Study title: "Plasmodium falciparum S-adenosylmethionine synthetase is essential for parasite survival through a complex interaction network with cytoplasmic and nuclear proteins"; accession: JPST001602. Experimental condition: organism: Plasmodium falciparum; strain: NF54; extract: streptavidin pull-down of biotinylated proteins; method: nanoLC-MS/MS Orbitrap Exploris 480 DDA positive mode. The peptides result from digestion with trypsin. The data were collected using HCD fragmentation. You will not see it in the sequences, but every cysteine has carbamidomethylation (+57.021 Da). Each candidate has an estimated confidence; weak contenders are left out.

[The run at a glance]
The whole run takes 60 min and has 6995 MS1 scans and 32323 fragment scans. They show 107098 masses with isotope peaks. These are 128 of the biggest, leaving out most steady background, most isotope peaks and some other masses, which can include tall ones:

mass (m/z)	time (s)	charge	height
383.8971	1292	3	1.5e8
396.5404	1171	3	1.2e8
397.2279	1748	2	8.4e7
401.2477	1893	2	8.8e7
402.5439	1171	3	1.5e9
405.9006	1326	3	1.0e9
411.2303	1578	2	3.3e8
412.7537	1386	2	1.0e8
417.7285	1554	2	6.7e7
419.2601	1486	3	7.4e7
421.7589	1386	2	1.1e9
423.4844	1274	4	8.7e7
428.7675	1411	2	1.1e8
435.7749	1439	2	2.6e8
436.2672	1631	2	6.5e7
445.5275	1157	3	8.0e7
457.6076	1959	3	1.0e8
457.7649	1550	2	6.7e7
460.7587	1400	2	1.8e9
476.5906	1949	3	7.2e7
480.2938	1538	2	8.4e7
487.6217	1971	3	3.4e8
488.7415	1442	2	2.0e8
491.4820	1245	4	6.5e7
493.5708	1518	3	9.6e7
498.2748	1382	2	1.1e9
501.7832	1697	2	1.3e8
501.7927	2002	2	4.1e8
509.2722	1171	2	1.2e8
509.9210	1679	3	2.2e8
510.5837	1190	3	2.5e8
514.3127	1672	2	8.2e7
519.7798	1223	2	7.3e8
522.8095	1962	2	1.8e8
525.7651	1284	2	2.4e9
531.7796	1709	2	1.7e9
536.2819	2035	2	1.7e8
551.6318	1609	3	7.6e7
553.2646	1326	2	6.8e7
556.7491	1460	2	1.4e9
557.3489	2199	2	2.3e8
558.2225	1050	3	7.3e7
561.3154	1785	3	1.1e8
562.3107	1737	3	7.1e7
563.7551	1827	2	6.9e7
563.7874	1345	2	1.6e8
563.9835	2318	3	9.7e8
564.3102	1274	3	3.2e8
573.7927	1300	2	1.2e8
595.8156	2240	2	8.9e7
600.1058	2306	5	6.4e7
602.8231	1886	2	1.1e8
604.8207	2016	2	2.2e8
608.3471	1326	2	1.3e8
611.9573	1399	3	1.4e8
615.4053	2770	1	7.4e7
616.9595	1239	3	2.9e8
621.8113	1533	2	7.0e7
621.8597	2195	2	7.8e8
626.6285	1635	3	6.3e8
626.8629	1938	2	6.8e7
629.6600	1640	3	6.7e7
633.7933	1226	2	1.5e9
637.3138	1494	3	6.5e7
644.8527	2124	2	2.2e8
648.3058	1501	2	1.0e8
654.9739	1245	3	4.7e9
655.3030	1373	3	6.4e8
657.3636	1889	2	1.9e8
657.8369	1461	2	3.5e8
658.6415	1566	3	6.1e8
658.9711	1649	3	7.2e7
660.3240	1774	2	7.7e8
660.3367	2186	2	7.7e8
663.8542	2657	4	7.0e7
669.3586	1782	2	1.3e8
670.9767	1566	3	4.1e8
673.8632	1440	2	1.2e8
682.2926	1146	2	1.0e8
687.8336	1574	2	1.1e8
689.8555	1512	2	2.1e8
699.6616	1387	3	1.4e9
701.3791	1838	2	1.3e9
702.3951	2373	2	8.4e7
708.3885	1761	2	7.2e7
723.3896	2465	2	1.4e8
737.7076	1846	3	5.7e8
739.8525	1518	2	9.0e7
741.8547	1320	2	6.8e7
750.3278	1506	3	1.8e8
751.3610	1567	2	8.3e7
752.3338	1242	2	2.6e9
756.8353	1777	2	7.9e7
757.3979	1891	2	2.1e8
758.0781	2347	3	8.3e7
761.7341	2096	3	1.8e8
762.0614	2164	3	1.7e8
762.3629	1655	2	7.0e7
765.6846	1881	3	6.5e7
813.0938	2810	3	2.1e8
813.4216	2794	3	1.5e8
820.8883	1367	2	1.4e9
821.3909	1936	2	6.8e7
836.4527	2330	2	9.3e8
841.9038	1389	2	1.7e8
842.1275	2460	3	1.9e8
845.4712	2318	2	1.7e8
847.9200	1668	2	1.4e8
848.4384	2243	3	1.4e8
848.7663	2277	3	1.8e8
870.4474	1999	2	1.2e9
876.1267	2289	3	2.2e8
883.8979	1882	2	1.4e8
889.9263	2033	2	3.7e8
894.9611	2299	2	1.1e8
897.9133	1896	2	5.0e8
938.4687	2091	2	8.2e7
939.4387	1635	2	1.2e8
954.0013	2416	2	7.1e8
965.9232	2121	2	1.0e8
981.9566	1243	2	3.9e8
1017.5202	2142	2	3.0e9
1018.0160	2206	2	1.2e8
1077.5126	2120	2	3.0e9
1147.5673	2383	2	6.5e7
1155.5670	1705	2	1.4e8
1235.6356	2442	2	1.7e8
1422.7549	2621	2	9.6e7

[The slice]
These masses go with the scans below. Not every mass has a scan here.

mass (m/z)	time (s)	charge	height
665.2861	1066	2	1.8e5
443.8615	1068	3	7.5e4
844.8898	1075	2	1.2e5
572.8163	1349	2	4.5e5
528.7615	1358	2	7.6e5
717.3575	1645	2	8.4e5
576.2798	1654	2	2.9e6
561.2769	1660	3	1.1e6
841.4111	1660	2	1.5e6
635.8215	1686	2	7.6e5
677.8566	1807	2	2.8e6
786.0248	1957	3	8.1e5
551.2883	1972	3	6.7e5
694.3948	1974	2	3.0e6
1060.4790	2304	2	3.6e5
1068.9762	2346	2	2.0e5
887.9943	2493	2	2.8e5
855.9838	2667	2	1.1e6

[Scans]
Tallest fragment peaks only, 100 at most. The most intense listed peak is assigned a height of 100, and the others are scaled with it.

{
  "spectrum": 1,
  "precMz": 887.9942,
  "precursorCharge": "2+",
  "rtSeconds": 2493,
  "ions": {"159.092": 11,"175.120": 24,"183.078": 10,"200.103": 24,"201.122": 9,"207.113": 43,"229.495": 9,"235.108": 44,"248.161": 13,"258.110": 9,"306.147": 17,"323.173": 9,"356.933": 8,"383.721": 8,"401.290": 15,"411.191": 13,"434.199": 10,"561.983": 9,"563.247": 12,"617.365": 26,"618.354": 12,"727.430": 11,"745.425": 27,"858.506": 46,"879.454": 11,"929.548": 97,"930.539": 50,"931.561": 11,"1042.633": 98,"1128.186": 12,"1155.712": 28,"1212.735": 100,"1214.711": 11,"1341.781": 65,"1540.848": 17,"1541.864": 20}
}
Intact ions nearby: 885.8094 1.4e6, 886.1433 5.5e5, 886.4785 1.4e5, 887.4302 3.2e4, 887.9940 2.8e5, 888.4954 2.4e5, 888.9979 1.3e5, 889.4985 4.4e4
ID: YAAQEGLLALQSELLR
How sure: secure
Not ruled out: none close
Matched peaks: y1+ 175.120, AQ internal 200.103, a2+ 207.113, b2+ 235.108, QE internal 258.110, b3+ 306.147, y3+ 401.290, b5+ 563.247, y5+ 617.365, y6+ 745.425, y7+ 858.506, y8+ 929.548, y9+ 1042.633, y10+ 1155.712, y11+ 1212.735, y12+ 1341.781

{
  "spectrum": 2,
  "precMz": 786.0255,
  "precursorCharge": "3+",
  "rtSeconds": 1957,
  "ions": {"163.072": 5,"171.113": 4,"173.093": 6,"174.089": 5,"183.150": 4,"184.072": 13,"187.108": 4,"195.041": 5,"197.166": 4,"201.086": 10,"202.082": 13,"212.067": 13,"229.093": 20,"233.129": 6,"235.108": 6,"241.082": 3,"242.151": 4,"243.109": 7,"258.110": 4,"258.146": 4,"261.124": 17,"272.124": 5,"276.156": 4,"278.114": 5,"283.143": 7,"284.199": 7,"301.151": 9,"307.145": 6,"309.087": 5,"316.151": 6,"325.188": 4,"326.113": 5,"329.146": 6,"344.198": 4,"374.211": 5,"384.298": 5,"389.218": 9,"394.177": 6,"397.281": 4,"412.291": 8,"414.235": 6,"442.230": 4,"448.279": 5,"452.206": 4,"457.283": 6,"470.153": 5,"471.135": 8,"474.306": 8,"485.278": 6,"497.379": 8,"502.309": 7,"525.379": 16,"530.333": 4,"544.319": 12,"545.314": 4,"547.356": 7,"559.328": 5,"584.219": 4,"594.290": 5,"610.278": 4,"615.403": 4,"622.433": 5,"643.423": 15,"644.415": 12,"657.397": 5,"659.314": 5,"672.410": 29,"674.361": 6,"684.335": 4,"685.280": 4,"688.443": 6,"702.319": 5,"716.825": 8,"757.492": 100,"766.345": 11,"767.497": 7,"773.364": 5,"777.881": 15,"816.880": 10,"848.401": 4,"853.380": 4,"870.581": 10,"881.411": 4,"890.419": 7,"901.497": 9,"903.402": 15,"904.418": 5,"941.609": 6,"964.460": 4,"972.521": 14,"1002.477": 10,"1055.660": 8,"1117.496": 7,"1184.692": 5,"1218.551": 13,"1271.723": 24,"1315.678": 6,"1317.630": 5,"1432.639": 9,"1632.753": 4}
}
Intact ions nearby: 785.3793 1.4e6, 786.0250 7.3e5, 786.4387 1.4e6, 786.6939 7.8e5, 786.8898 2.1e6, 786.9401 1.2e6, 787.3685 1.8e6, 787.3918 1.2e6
ID: NNNSFFSIDVTDVHGDSISCK
How sure: secure
Not ruled out: none close
Matched peaks: b2-NH3+ 212.067, b2+ 229.093, y2+ 307.145, SID internal 316.151, b3-NH3+ 326.113, y3+ 394.177, y8++ 452.206, y5+ 594.290, y12++ 659.314, y13++ 716.825, y7+ 766.345, y14++ 773.364, y15++ 816.880, y16-H2O++ 881.411, y16++ 890.419, y8+ 903.402, y9+ 1002.477, y10+ 1117.496, y11+ 1218.551, y12+ 1317.630, y13+ 1432.639, y15+ 1632.753
Likely also present: NSVSENAIPIVTLSK (2+, m/z 786.44): b2+ 202.082, b3+ 301.151, y4+ 448.279, y9+ 941.609, y11+ 1184.692, y12+ 1271.723

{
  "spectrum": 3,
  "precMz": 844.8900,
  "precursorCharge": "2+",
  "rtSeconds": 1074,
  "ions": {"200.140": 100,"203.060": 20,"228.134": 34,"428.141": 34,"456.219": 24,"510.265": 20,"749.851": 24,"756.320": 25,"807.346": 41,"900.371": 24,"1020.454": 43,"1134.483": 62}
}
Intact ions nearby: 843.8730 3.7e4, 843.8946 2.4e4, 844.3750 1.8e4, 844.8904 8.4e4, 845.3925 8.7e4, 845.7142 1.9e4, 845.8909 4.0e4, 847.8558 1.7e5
ID: NINNVNNVNCGDDVK
How sure: probable
Not ruled out: none close
Matched peaks: a2+ 200.140, b2+ 228.134, b4+ 456.219, y10+ 1134.483

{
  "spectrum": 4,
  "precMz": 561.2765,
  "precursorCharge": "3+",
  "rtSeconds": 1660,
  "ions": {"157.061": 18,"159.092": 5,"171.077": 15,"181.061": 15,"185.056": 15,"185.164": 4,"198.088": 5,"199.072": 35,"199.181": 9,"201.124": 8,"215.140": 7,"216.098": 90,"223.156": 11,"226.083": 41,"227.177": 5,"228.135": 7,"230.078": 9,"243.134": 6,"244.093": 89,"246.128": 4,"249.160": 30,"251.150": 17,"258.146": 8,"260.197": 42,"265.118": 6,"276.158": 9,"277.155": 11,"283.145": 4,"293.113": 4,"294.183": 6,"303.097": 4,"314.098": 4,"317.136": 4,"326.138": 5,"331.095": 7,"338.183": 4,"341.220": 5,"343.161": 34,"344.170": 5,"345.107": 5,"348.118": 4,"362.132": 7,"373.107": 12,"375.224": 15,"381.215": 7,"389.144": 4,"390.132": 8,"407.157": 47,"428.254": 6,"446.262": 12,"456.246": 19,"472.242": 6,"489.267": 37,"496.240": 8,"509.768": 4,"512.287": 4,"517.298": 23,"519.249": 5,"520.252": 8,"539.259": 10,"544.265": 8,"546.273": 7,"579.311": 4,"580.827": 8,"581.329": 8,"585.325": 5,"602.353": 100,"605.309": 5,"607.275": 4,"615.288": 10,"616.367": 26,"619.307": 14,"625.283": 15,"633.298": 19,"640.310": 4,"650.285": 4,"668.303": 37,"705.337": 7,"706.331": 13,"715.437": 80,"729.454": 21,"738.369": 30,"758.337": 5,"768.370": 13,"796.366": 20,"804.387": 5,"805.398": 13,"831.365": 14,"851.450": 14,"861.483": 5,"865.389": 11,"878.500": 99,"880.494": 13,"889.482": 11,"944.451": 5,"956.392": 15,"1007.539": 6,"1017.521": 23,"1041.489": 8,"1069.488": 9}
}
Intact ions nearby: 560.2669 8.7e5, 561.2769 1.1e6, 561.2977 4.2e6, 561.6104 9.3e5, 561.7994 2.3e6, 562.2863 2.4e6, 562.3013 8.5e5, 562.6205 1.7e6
ID: HISSNEYIIEDSFK
How sure: probable
Not ruled out: none close
Matched peaks: a2+ 223.156, b2+ 251.150, y2-NH3+ 277.155, y2+ 294.183, b6-NH3++ 326.138, b3+ 338.183, y3+ 381.215, y4+ 496.240, b5+ 539.259, y5-H2O+ 607.275, y5+ 625.283, a6+ 640.310, b6-H2O+ 650.285, b6+ 668.303, y6+ 738.369, b7+ 831.365, y7+ 851.450, b8+ 944.451

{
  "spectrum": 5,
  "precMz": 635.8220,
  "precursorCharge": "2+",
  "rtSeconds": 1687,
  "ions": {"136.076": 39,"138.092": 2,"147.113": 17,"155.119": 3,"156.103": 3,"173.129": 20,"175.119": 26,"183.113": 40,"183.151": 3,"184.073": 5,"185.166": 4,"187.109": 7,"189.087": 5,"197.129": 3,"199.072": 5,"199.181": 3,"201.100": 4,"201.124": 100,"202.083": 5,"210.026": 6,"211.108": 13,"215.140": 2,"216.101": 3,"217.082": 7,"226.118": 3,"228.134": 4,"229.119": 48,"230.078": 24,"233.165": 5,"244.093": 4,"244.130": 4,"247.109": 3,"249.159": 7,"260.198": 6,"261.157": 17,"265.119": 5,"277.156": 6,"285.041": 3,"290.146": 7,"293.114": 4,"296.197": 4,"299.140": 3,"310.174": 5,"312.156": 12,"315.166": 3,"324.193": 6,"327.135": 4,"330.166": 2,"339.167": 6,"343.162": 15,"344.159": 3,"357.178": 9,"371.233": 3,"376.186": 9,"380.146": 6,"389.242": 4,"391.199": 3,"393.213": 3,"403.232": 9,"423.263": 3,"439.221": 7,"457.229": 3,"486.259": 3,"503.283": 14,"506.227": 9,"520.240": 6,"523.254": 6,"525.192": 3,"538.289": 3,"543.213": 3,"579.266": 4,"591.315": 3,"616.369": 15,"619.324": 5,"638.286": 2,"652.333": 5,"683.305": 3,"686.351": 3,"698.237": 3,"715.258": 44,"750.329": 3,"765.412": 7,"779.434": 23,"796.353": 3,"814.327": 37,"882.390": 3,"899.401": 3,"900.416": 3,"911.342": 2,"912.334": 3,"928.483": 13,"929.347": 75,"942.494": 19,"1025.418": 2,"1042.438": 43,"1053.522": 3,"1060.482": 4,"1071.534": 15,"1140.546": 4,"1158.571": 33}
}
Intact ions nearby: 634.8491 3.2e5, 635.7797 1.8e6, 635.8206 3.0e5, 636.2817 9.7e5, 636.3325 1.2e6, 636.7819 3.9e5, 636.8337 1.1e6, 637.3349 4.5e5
ID: NDIYINDIYK
How sure: probable
Not ruled out: none close
Matched peaks: immonium Y 136.076, y1+ 147.113, a2+ 202.083, b2+ 230.078, y2+ 310.174, a3+ 315.166, b3+ 343.162, y3+ 423.263, b4+ 506.227, y4+ 538.289, y5+ 652.333, y6+ 765.412, y7+ 928.483

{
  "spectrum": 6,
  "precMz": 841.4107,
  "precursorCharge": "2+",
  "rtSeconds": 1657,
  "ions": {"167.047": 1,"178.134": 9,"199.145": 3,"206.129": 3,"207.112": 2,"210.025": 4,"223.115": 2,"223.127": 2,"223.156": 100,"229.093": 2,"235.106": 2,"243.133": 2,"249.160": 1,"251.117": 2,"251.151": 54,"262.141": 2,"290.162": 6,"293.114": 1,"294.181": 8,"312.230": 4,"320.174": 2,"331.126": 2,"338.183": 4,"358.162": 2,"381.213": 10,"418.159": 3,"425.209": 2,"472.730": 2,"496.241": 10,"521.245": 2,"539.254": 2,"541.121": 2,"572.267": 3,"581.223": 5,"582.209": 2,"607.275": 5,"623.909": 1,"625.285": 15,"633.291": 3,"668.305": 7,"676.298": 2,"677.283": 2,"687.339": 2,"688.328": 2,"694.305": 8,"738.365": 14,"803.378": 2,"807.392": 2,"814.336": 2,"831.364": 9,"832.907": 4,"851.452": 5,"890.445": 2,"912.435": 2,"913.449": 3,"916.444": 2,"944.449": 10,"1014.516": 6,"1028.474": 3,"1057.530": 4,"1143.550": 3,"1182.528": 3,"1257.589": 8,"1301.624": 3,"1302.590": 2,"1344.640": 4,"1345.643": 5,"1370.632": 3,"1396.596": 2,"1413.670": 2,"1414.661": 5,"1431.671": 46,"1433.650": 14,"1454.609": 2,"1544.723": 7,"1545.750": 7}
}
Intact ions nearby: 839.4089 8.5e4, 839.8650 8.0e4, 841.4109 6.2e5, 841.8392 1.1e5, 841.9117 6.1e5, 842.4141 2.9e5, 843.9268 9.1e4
Same neutral mass as scan 4, in a different charge state and at about the same time. The peaks in common include scan 4's b7+, b8+, y2+, y3+, y4+, y5+, y6+ and y7+.
ID: HISSNEYIIEDSFK
How sure: secure
Not ruled out: none close
Matched peaks: SF-CO internal 207.112, a2+ 223.156, SF internal 235.106, IE internal 243.133, b2+ 251.151, EY internal 293.114, y2+ 294.181, b3-H2O+ 320.174, SNE internal 331.126, b3+ 338.183, IED internal 358.162, y3+ 381.213, SSNE internal 418.159, b4+ 425.209, b8++ 472.730, y4+ 496.241, b5-H2O+ 521.245, b5+ 539.254, y5-H2O+ 607.275, y5+ 625.285, b6+ 668.305, y6+ 738.365, b7-NH3+ 814.336, b7+ 831.364, precursor-NH3++ 832.907, y7+ 851.452, b8+ 944.449, y8+ 1014.516, b9+ 1057.530, y9+ 1143.550, y10+ 1257.589, b11+ 1301.624, y11+ 1344.640, y11+ isotope 1345.643, b12-H2O+ 1370.632, y12-H2O+ 1413.670, y12-NH3+ 1414.661, y12+ 1431.671, y13+ 1544.723

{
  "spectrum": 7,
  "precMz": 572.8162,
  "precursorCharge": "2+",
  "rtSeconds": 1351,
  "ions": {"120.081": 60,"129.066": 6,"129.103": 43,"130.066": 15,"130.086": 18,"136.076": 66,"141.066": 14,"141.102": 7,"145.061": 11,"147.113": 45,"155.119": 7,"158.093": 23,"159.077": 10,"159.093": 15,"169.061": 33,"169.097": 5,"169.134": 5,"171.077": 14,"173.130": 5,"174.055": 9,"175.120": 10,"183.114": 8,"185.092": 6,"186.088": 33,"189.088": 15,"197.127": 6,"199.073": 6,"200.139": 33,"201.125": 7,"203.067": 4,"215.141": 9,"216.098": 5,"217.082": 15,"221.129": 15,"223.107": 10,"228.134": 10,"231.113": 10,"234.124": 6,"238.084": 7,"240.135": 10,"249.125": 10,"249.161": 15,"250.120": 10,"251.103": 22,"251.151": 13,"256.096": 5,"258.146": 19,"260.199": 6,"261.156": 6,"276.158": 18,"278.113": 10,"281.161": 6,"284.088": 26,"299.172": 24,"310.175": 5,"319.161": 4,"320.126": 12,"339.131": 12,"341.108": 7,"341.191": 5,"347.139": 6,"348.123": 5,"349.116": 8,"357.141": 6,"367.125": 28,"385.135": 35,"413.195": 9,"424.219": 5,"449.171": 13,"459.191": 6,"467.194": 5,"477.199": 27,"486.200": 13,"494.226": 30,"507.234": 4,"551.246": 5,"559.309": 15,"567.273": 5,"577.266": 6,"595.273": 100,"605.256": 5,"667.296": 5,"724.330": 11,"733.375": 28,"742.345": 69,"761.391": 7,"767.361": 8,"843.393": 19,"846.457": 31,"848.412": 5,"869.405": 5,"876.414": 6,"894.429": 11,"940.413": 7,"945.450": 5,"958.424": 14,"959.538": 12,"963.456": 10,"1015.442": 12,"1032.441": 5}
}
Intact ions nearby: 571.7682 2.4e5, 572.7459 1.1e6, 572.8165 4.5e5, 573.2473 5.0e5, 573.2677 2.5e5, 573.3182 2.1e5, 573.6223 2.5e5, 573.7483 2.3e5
ID: NAILSSPESVK
How sure: secure
Not ruled out: none close
Matched peaks: y1-H2O+ 129.103, y1-NH3+ 130.086, y1+ 147.113, a2+ 158.093, b2-NH3+ 169.061, b2+ 186.088, b3-H2O+ 281.161, b3+ 299.172, y5+ 559.309, y7+ 733.375, y8+ 846.457, y9+ 959.538

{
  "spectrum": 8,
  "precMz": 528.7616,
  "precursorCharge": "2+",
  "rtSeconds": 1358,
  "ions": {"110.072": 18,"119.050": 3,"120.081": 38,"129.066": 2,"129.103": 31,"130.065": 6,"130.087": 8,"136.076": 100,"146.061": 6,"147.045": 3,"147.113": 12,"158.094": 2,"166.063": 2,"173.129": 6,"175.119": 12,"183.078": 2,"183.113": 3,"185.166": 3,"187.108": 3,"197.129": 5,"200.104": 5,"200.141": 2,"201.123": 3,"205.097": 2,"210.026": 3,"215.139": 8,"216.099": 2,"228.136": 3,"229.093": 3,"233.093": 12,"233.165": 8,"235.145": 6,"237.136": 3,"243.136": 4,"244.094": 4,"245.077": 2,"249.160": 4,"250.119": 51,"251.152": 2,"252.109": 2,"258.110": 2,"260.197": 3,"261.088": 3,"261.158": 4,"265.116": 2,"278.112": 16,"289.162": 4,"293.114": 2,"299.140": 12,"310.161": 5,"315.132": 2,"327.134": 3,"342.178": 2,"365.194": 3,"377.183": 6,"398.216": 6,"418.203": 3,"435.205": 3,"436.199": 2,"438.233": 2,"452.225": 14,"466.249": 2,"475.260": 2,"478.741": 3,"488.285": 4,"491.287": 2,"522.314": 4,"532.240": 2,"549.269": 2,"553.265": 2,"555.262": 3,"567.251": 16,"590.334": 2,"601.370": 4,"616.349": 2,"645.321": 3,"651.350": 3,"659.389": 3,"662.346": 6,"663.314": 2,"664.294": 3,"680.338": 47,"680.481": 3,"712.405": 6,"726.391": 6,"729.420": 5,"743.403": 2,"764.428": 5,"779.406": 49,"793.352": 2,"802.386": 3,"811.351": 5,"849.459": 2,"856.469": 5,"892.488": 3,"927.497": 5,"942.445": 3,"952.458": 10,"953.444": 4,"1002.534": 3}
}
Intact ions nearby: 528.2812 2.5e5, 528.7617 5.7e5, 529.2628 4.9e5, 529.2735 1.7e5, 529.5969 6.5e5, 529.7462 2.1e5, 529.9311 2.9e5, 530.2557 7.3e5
ID: NYVLDNYR
How sure: secure
Not ruled out: none close
Matched peaks: immonium Y 136.076, y1-NH3+ 158.094, y1+ 175.119, a2+ 250.119, b2-NH3+ 261.088, b2+ 278.112, b3+ 377.183, y3-NH3+ 435.205, y3+ 452.225, y4+ 567.251, y5-NH3+ 663.314, y5+ 680.338, y6+ 779.406

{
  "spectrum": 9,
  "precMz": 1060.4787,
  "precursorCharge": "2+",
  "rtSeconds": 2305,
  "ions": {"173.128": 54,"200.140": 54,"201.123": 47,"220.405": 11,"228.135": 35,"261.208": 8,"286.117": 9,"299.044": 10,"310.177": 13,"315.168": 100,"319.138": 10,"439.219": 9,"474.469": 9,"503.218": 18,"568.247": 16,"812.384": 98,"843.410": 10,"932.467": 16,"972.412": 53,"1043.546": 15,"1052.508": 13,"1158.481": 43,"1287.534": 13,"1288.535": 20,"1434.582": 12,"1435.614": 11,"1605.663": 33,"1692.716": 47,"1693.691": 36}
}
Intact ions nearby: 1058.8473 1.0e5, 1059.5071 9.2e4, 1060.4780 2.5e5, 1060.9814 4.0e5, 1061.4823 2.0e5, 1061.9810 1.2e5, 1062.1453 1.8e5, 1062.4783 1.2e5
ID: SINISGNFEWCPFEEYK
How sure: secure
Not ruled out: none close
Matched peaks: a2+ 173.128, IN-CO internal 200.140, b2+ 201.123, IN internal 228.135, y2+ 310.177, b3+ 315.168, GNF internal 319.138, y3+ 439.219, y6+ 812.384, y7+ 972.412, y8+ 1158.481, y9+ 1287.534, y9+ isotope 1288.535, y10+ 1434.582, y12+ 1605.663, y13+ 1692.716

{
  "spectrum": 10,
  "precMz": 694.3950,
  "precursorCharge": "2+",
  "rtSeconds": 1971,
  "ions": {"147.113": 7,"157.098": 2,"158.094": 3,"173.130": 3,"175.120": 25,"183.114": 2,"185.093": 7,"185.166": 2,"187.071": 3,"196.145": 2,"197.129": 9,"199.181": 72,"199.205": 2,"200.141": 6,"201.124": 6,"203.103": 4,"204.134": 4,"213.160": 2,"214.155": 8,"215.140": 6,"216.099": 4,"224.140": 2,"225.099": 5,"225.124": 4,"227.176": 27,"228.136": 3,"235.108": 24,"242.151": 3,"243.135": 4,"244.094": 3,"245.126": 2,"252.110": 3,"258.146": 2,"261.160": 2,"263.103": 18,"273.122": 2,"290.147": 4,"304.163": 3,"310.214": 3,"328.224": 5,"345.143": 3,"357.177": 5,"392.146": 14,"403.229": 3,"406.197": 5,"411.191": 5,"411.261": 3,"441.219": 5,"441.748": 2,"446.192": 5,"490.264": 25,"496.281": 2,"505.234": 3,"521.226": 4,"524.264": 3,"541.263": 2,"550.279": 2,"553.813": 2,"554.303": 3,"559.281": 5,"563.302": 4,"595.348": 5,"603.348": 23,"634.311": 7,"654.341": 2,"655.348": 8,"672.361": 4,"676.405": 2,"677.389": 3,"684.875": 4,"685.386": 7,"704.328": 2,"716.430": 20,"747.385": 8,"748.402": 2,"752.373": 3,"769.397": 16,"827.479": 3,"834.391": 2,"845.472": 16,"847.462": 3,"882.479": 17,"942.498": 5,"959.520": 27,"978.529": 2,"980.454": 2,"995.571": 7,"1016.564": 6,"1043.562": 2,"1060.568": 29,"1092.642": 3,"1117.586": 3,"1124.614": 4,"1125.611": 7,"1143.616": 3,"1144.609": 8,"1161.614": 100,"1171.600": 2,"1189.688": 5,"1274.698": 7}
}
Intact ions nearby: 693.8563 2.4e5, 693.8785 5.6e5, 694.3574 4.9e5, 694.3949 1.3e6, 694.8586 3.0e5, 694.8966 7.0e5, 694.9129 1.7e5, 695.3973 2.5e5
ID: IITTNELISLDR
How sure: secure
Not ruled out: none close
Matched peaks: y1-NH3+ 158.094, IS-CO internal 173.130, y1+ 175.120, IS-H2O internal 183.114, TT-H2O internal 185.093, IT-H2O internal 197.129, a2+ 199.181, IS internal 201.124, TT internal 203.103, IT internal 215.140, TN internal 216.099, EL-H2O internal 225.124, b2+ 227.176, EL internal 243.135, NE internal 244.094, y2-NH3+ 273.122, y2+ 290.147, b3-H2O+ 310.214, b3+ 328.224, TNE internal 345.143, NEL internal 357.177, y3+ 403.229, b4-H2O+ 411.261, TTNE internal 446.192, y4+ 490.264, y5+ 603.348, b6-H2O+ 654.341, b6+ 672.361, precursor-H2O++ 685.386, y6+ 716.430, y7+ 845.472, y8-NH3+ 942.498, y8+ 959.520, y9+ 1060.568, y10+ 1161.614, y11+ 1274.698
Likely also present: DFELLNTLHER (2+, m/z 693.86): b2+ 263.103, y2+ 304.163, b3+ 392.146, y3+ 441.219, b4+ 505.234, y4+ 554.303, y6+ 769.397, y7+ 882.479, y8+ 995.571, y9+ 1124.614

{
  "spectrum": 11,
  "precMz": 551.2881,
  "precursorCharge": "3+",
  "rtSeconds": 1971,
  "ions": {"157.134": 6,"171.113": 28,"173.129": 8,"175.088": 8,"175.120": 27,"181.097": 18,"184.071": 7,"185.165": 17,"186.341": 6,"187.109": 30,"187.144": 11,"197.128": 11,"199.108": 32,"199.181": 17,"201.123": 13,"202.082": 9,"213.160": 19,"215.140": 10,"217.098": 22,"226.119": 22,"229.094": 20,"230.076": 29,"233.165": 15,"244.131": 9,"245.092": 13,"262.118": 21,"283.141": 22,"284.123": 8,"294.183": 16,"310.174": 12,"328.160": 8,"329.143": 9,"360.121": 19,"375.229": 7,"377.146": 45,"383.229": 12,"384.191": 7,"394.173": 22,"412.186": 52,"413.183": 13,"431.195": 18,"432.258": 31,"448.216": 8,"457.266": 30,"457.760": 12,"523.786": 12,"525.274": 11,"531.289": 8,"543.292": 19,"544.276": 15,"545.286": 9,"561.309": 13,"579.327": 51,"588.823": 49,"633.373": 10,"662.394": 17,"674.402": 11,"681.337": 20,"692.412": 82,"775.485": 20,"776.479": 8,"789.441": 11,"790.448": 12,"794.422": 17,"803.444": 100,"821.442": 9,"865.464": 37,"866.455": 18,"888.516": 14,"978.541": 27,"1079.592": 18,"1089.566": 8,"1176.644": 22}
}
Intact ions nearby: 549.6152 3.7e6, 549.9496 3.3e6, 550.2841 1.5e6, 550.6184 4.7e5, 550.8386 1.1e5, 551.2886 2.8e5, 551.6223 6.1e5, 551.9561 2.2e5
ID: FNDVPTIAIHSFYK
How sure: secure
Not ruled out: none close
Matched peaks: b2-NH3+ 245.092, b2+ 262.118, y2+ 310.174, b3-NH3+ 360.121, b3+ 377.146, PTIA internal 383.229, y9-H2O++ 531.289, y4+ 544.276, precursor-H2O+++ 545.286, y10++ 588.823, PTIAIH internal 633.373, y5+ 681.337, y6+ 794.422, y7+ 865.464, y8+ 978.541, y9+ 1079.592, y10+ 1176.644

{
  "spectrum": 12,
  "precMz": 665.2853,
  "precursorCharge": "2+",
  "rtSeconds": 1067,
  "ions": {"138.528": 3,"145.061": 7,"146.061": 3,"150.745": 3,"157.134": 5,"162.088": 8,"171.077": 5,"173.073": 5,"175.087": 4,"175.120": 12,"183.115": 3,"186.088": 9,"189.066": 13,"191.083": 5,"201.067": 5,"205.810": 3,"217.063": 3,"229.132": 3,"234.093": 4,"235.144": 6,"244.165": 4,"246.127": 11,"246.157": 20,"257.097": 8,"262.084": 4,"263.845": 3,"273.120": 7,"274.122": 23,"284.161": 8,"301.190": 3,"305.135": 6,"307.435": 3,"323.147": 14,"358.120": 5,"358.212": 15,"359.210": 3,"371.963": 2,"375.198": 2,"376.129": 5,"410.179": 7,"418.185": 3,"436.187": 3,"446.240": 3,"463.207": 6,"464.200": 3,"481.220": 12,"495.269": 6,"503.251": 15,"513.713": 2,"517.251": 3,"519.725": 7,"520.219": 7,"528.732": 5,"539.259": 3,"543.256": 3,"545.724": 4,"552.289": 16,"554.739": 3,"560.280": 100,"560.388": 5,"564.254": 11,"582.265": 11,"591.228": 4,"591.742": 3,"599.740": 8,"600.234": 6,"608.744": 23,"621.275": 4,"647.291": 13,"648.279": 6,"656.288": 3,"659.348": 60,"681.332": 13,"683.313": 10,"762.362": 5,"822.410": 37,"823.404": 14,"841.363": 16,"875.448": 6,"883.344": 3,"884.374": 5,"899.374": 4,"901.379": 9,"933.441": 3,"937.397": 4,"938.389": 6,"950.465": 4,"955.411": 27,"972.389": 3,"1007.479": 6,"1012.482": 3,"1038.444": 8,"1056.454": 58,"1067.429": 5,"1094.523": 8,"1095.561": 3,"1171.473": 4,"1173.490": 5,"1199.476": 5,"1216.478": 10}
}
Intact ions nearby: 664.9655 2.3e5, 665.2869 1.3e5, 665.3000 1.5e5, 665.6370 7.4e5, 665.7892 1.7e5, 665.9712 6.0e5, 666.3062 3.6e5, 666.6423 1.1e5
ID: ICTNCEGHGGPK
How sure: probable
Not ruled out: none close
Matched peaks: y2+ 244.165, a2+ 246.127, b2+ 274.122, y3-NH3+ 284.161, y3+ 301.190, CTN-H2O internal 358.120, y4+ 358.212, CTN internal 376.129, y5+ 495.269, y10-H2O++ 519.725, y10-NH3++ 520.219, y10++ 528.732, y6+ 552.289, y11-H2O++ 599.740, y11-NH3++ 600.234, y11++ 608.744, precursor-H2O++ 656.288, y7+ 681.332, y8+ 841.363, y9-H2O+ 937.397, y9-NH3+ 938.389, y9+ 955.411, y10-H2O+ 1038.444, y10+ 1056.454, y11-NH3+ 1199.476, y11+ 1216.478

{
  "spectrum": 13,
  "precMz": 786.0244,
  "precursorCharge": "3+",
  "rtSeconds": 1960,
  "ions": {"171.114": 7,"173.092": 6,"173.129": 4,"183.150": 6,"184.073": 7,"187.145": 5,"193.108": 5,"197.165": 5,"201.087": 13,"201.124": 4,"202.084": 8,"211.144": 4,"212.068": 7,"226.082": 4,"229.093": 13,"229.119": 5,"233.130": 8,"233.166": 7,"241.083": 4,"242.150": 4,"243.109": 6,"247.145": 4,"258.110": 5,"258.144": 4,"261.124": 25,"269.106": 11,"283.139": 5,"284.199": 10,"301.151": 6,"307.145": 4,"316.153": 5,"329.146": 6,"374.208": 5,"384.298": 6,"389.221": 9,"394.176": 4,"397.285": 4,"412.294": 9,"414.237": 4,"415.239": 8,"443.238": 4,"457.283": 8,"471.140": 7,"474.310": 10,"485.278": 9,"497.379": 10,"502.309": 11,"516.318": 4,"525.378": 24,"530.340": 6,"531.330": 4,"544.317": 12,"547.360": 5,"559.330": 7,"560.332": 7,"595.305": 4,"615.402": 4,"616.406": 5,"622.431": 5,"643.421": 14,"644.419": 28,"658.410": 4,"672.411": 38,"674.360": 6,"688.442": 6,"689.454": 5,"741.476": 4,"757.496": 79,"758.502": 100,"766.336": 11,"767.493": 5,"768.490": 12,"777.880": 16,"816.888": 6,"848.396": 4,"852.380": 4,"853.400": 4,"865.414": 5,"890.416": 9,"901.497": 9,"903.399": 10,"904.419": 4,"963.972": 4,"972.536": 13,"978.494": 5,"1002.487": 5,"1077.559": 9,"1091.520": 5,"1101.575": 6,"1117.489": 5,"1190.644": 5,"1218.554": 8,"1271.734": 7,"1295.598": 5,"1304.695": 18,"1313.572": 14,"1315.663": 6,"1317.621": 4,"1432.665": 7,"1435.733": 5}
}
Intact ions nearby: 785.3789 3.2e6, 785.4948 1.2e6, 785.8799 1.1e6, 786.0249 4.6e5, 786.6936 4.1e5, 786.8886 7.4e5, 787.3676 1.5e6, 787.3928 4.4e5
The same precursor as scan 2 and at about the same time. The peaks in common include that scan's y7+, y8+, y10+, y11+, y12+, y13+, y15++ and y16++.
ID: NNNSFFSIDVTDVHGDSISCK
How sure: probable
Not ruled out: none close
Matched peaks: b2-NH3+ 212.068, b2+ 229.093, y2+ 307.145, y3+ 394.176, y7+ 766.336, y15++ 816.888, y16++ 890.416, y8+ 903.399, y10+ 1117.489, y11+ 1218.554, y12+ 1317.621, y13+ 1432.665
Likely also present: HMNIVLVDAEEFR (2+, m/z 786.90): b2+ 269.106, b5+ 595.305, y8+ 978.494, y9+ 1077.559, y10+ 1190.644, y11+ 1304.695, y12+ 1435.733

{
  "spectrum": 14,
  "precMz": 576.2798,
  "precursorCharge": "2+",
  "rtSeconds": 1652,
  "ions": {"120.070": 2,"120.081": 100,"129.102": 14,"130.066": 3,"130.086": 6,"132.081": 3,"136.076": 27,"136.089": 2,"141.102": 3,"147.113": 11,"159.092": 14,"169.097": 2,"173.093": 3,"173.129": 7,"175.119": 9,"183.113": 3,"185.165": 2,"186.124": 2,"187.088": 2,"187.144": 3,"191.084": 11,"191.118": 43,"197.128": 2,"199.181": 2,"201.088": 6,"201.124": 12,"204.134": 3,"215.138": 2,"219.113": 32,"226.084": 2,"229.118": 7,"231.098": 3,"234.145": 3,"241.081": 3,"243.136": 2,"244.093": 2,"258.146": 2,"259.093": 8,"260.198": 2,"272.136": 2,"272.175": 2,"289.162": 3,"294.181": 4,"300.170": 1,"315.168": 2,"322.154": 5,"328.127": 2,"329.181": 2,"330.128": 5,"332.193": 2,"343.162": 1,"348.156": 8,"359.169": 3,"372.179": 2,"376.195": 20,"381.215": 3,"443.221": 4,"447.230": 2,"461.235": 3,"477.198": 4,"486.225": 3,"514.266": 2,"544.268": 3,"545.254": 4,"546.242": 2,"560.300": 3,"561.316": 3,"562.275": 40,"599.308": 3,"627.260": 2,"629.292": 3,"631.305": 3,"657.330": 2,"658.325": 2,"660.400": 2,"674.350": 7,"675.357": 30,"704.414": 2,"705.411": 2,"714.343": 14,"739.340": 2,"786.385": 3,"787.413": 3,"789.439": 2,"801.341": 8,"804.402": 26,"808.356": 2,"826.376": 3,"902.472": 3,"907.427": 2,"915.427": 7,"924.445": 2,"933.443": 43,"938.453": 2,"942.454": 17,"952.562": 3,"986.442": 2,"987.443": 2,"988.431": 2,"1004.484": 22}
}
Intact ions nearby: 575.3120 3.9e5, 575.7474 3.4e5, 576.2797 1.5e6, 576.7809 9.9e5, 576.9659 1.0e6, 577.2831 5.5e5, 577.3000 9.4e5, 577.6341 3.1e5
ID: FAEELWSNR
How sure: secure
Not ruled out: none close
Matched peaks: immonium F 120.081, immonium W 159.092, AE-CO internal 173.093, y1+ 175.119, a2+ 191.118, AE internal 201.088, EL-CO internal 215.138, b2+ 219.113, EE-CO internal 231.098, EE-H2O internal 241.081, EL internal 243.136, EE internal 259.093, y2-NH3+ 272.136, LW-CO internal 272.175, y2+ 289.162, LW internal 300.170, y5-H2O++ 329.181, AEE internal 330.128, b3+ 348.156, y3-NH3+ 359.169, EEL internal 372.179, y3+ 376.195, b4+ 477.198, y4-H2O+ 544.268, y4+ 562.275, y5+ 675.357, y6-H2O+ 786.385, y6+ 804.402, y7-H2O+ 915.427, y7+ 933.443, y8+ 1004.484

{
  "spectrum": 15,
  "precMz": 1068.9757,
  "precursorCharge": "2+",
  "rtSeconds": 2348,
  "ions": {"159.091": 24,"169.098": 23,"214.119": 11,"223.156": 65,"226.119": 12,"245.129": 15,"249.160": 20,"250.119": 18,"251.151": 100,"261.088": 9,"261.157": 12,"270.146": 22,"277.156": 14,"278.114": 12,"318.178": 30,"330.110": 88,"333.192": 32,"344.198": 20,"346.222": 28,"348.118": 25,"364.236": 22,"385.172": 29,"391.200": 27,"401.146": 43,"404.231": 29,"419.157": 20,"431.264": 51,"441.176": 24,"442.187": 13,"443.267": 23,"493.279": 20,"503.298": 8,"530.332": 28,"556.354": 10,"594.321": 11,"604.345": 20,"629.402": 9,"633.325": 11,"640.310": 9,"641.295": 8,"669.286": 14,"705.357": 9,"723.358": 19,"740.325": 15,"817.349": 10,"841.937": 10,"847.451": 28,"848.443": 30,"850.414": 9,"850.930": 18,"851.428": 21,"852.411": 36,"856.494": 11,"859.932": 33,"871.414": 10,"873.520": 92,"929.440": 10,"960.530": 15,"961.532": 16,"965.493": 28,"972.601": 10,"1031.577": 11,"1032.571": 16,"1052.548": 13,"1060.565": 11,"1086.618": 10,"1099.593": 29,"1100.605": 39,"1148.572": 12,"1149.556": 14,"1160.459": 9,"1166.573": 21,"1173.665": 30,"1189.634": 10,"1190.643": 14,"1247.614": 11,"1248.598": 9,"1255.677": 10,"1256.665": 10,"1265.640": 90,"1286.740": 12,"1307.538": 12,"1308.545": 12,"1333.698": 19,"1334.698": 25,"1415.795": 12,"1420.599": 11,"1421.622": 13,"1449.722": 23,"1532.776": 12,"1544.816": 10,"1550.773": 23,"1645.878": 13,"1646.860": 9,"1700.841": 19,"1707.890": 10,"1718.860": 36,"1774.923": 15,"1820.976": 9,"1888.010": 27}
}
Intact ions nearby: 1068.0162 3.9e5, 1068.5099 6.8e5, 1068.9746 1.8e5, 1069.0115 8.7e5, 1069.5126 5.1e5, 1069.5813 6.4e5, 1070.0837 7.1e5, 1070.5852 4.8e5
ID: YINYYLFNNDMNDYFK
How sure: probable
Not ruled out: none close
Matched peaks: a2+ 249.160, b2+ 277.156, b3+ 391.200, y5-NH3+ 669.286, y6+ 817.349, y9+ 1160.459, y10+ 1307.538, y10+ isotope 1308.545, y11+ 1420.599
Likely also present: HLLETEELSNVPFVVLGNK (2+, m/z 1069.58): b2+ 251.151, y2+ 261.157, y3+ 318.178, b3+ 364.236, b4+ 493.279, y5+ 530.332, b5+ 594.321, b7+ 852.411, y8+ 873.520, b8+ 965.493, b10+ 1166.573, y11+ 1173.665, b11+ 1265.640, y12+ 1286.740, y13+ 1415.795, y15+ 1645.878, b15+ 1707.890, y16+ 1774.923, b16+ 1820.976, y17+ 1888.010

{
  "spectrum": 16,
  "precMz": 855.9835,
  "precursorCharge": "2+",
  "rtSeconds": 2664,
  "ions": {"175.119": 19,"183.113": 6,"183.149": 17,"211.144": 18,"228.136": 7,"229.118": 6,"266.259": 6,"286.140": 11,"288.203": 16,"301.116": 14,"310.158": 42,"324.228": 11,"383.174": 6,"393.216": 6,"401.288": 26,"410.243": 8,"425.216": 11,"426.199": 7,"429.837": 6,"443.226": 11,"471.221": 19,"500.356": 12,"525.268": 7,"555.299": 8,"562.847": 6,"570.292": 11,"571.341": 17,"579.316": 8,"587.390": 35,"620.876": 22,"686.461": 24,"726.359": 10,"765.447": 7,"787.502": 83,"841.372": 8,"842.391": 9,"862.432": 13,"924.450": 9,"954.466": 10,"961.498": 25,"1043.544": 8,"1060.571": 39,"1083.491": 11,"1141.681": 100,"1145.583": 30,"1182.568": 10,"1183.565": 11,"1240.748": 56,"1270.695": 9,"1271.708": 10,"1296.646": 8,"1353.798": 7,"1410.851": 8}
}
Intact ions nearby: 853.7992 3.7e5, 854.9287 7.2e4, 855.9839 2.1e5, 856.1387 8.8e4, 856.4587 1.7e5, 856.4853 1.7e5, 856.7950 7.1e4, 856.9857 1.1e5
ID: GGADGLVK[Biotin]TVSVLLR
How sure: probable
Not ruled out: none close
Matched peaks: y1+ 175.119, DGL internal 286.140, y2+ 288.203, b4+ 301.116, y3+ 401.288, a6+ 443.226, b6+ 471.221, y4+ 500.356, VK[Biotin]T internal 555.299, b7+ 570.292, y8++ 571.341, y5+ 587.390, y9++ 620.876, y6+ 686.461, y7+ 787.502, b8+ 924.450, y8+ 1141.681, y9+ 1240.748, y11+ 1410.851

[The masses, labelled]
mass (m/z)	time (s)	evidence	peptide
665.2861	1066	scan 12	ICTNCEGHGGPK
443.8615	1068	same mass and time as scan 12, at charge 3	ICTNCEGHGGPK
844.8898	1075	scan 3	NINNVNNVNCGDDVK
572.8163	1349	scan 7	NAILSSPESVK
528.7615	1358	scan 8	NYVLDNYR
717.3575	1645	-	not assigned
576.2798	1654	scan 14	FAEELWSNR
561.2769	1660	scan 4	HISSNEYIIEDSFK
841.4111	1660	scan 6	HISSNEYIIEDSFK
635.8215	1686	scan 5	NDIYINDIYK
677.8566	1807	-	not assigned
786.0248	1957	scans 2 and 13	NNNSFFSIDVTDVHGDSISCK
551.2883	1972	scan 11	FNDVPTIAIHSFYK
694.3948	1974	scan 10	IITTNELISLDR
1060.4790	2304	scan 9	SINISGNFEWCPFEEYK
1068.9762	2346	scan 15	YINYYLFNNDMNDYFK
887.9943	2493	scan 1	YAAQEGLLALQSELLR
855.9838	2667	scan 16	GGADGLVK[Biotin]TVSVLLR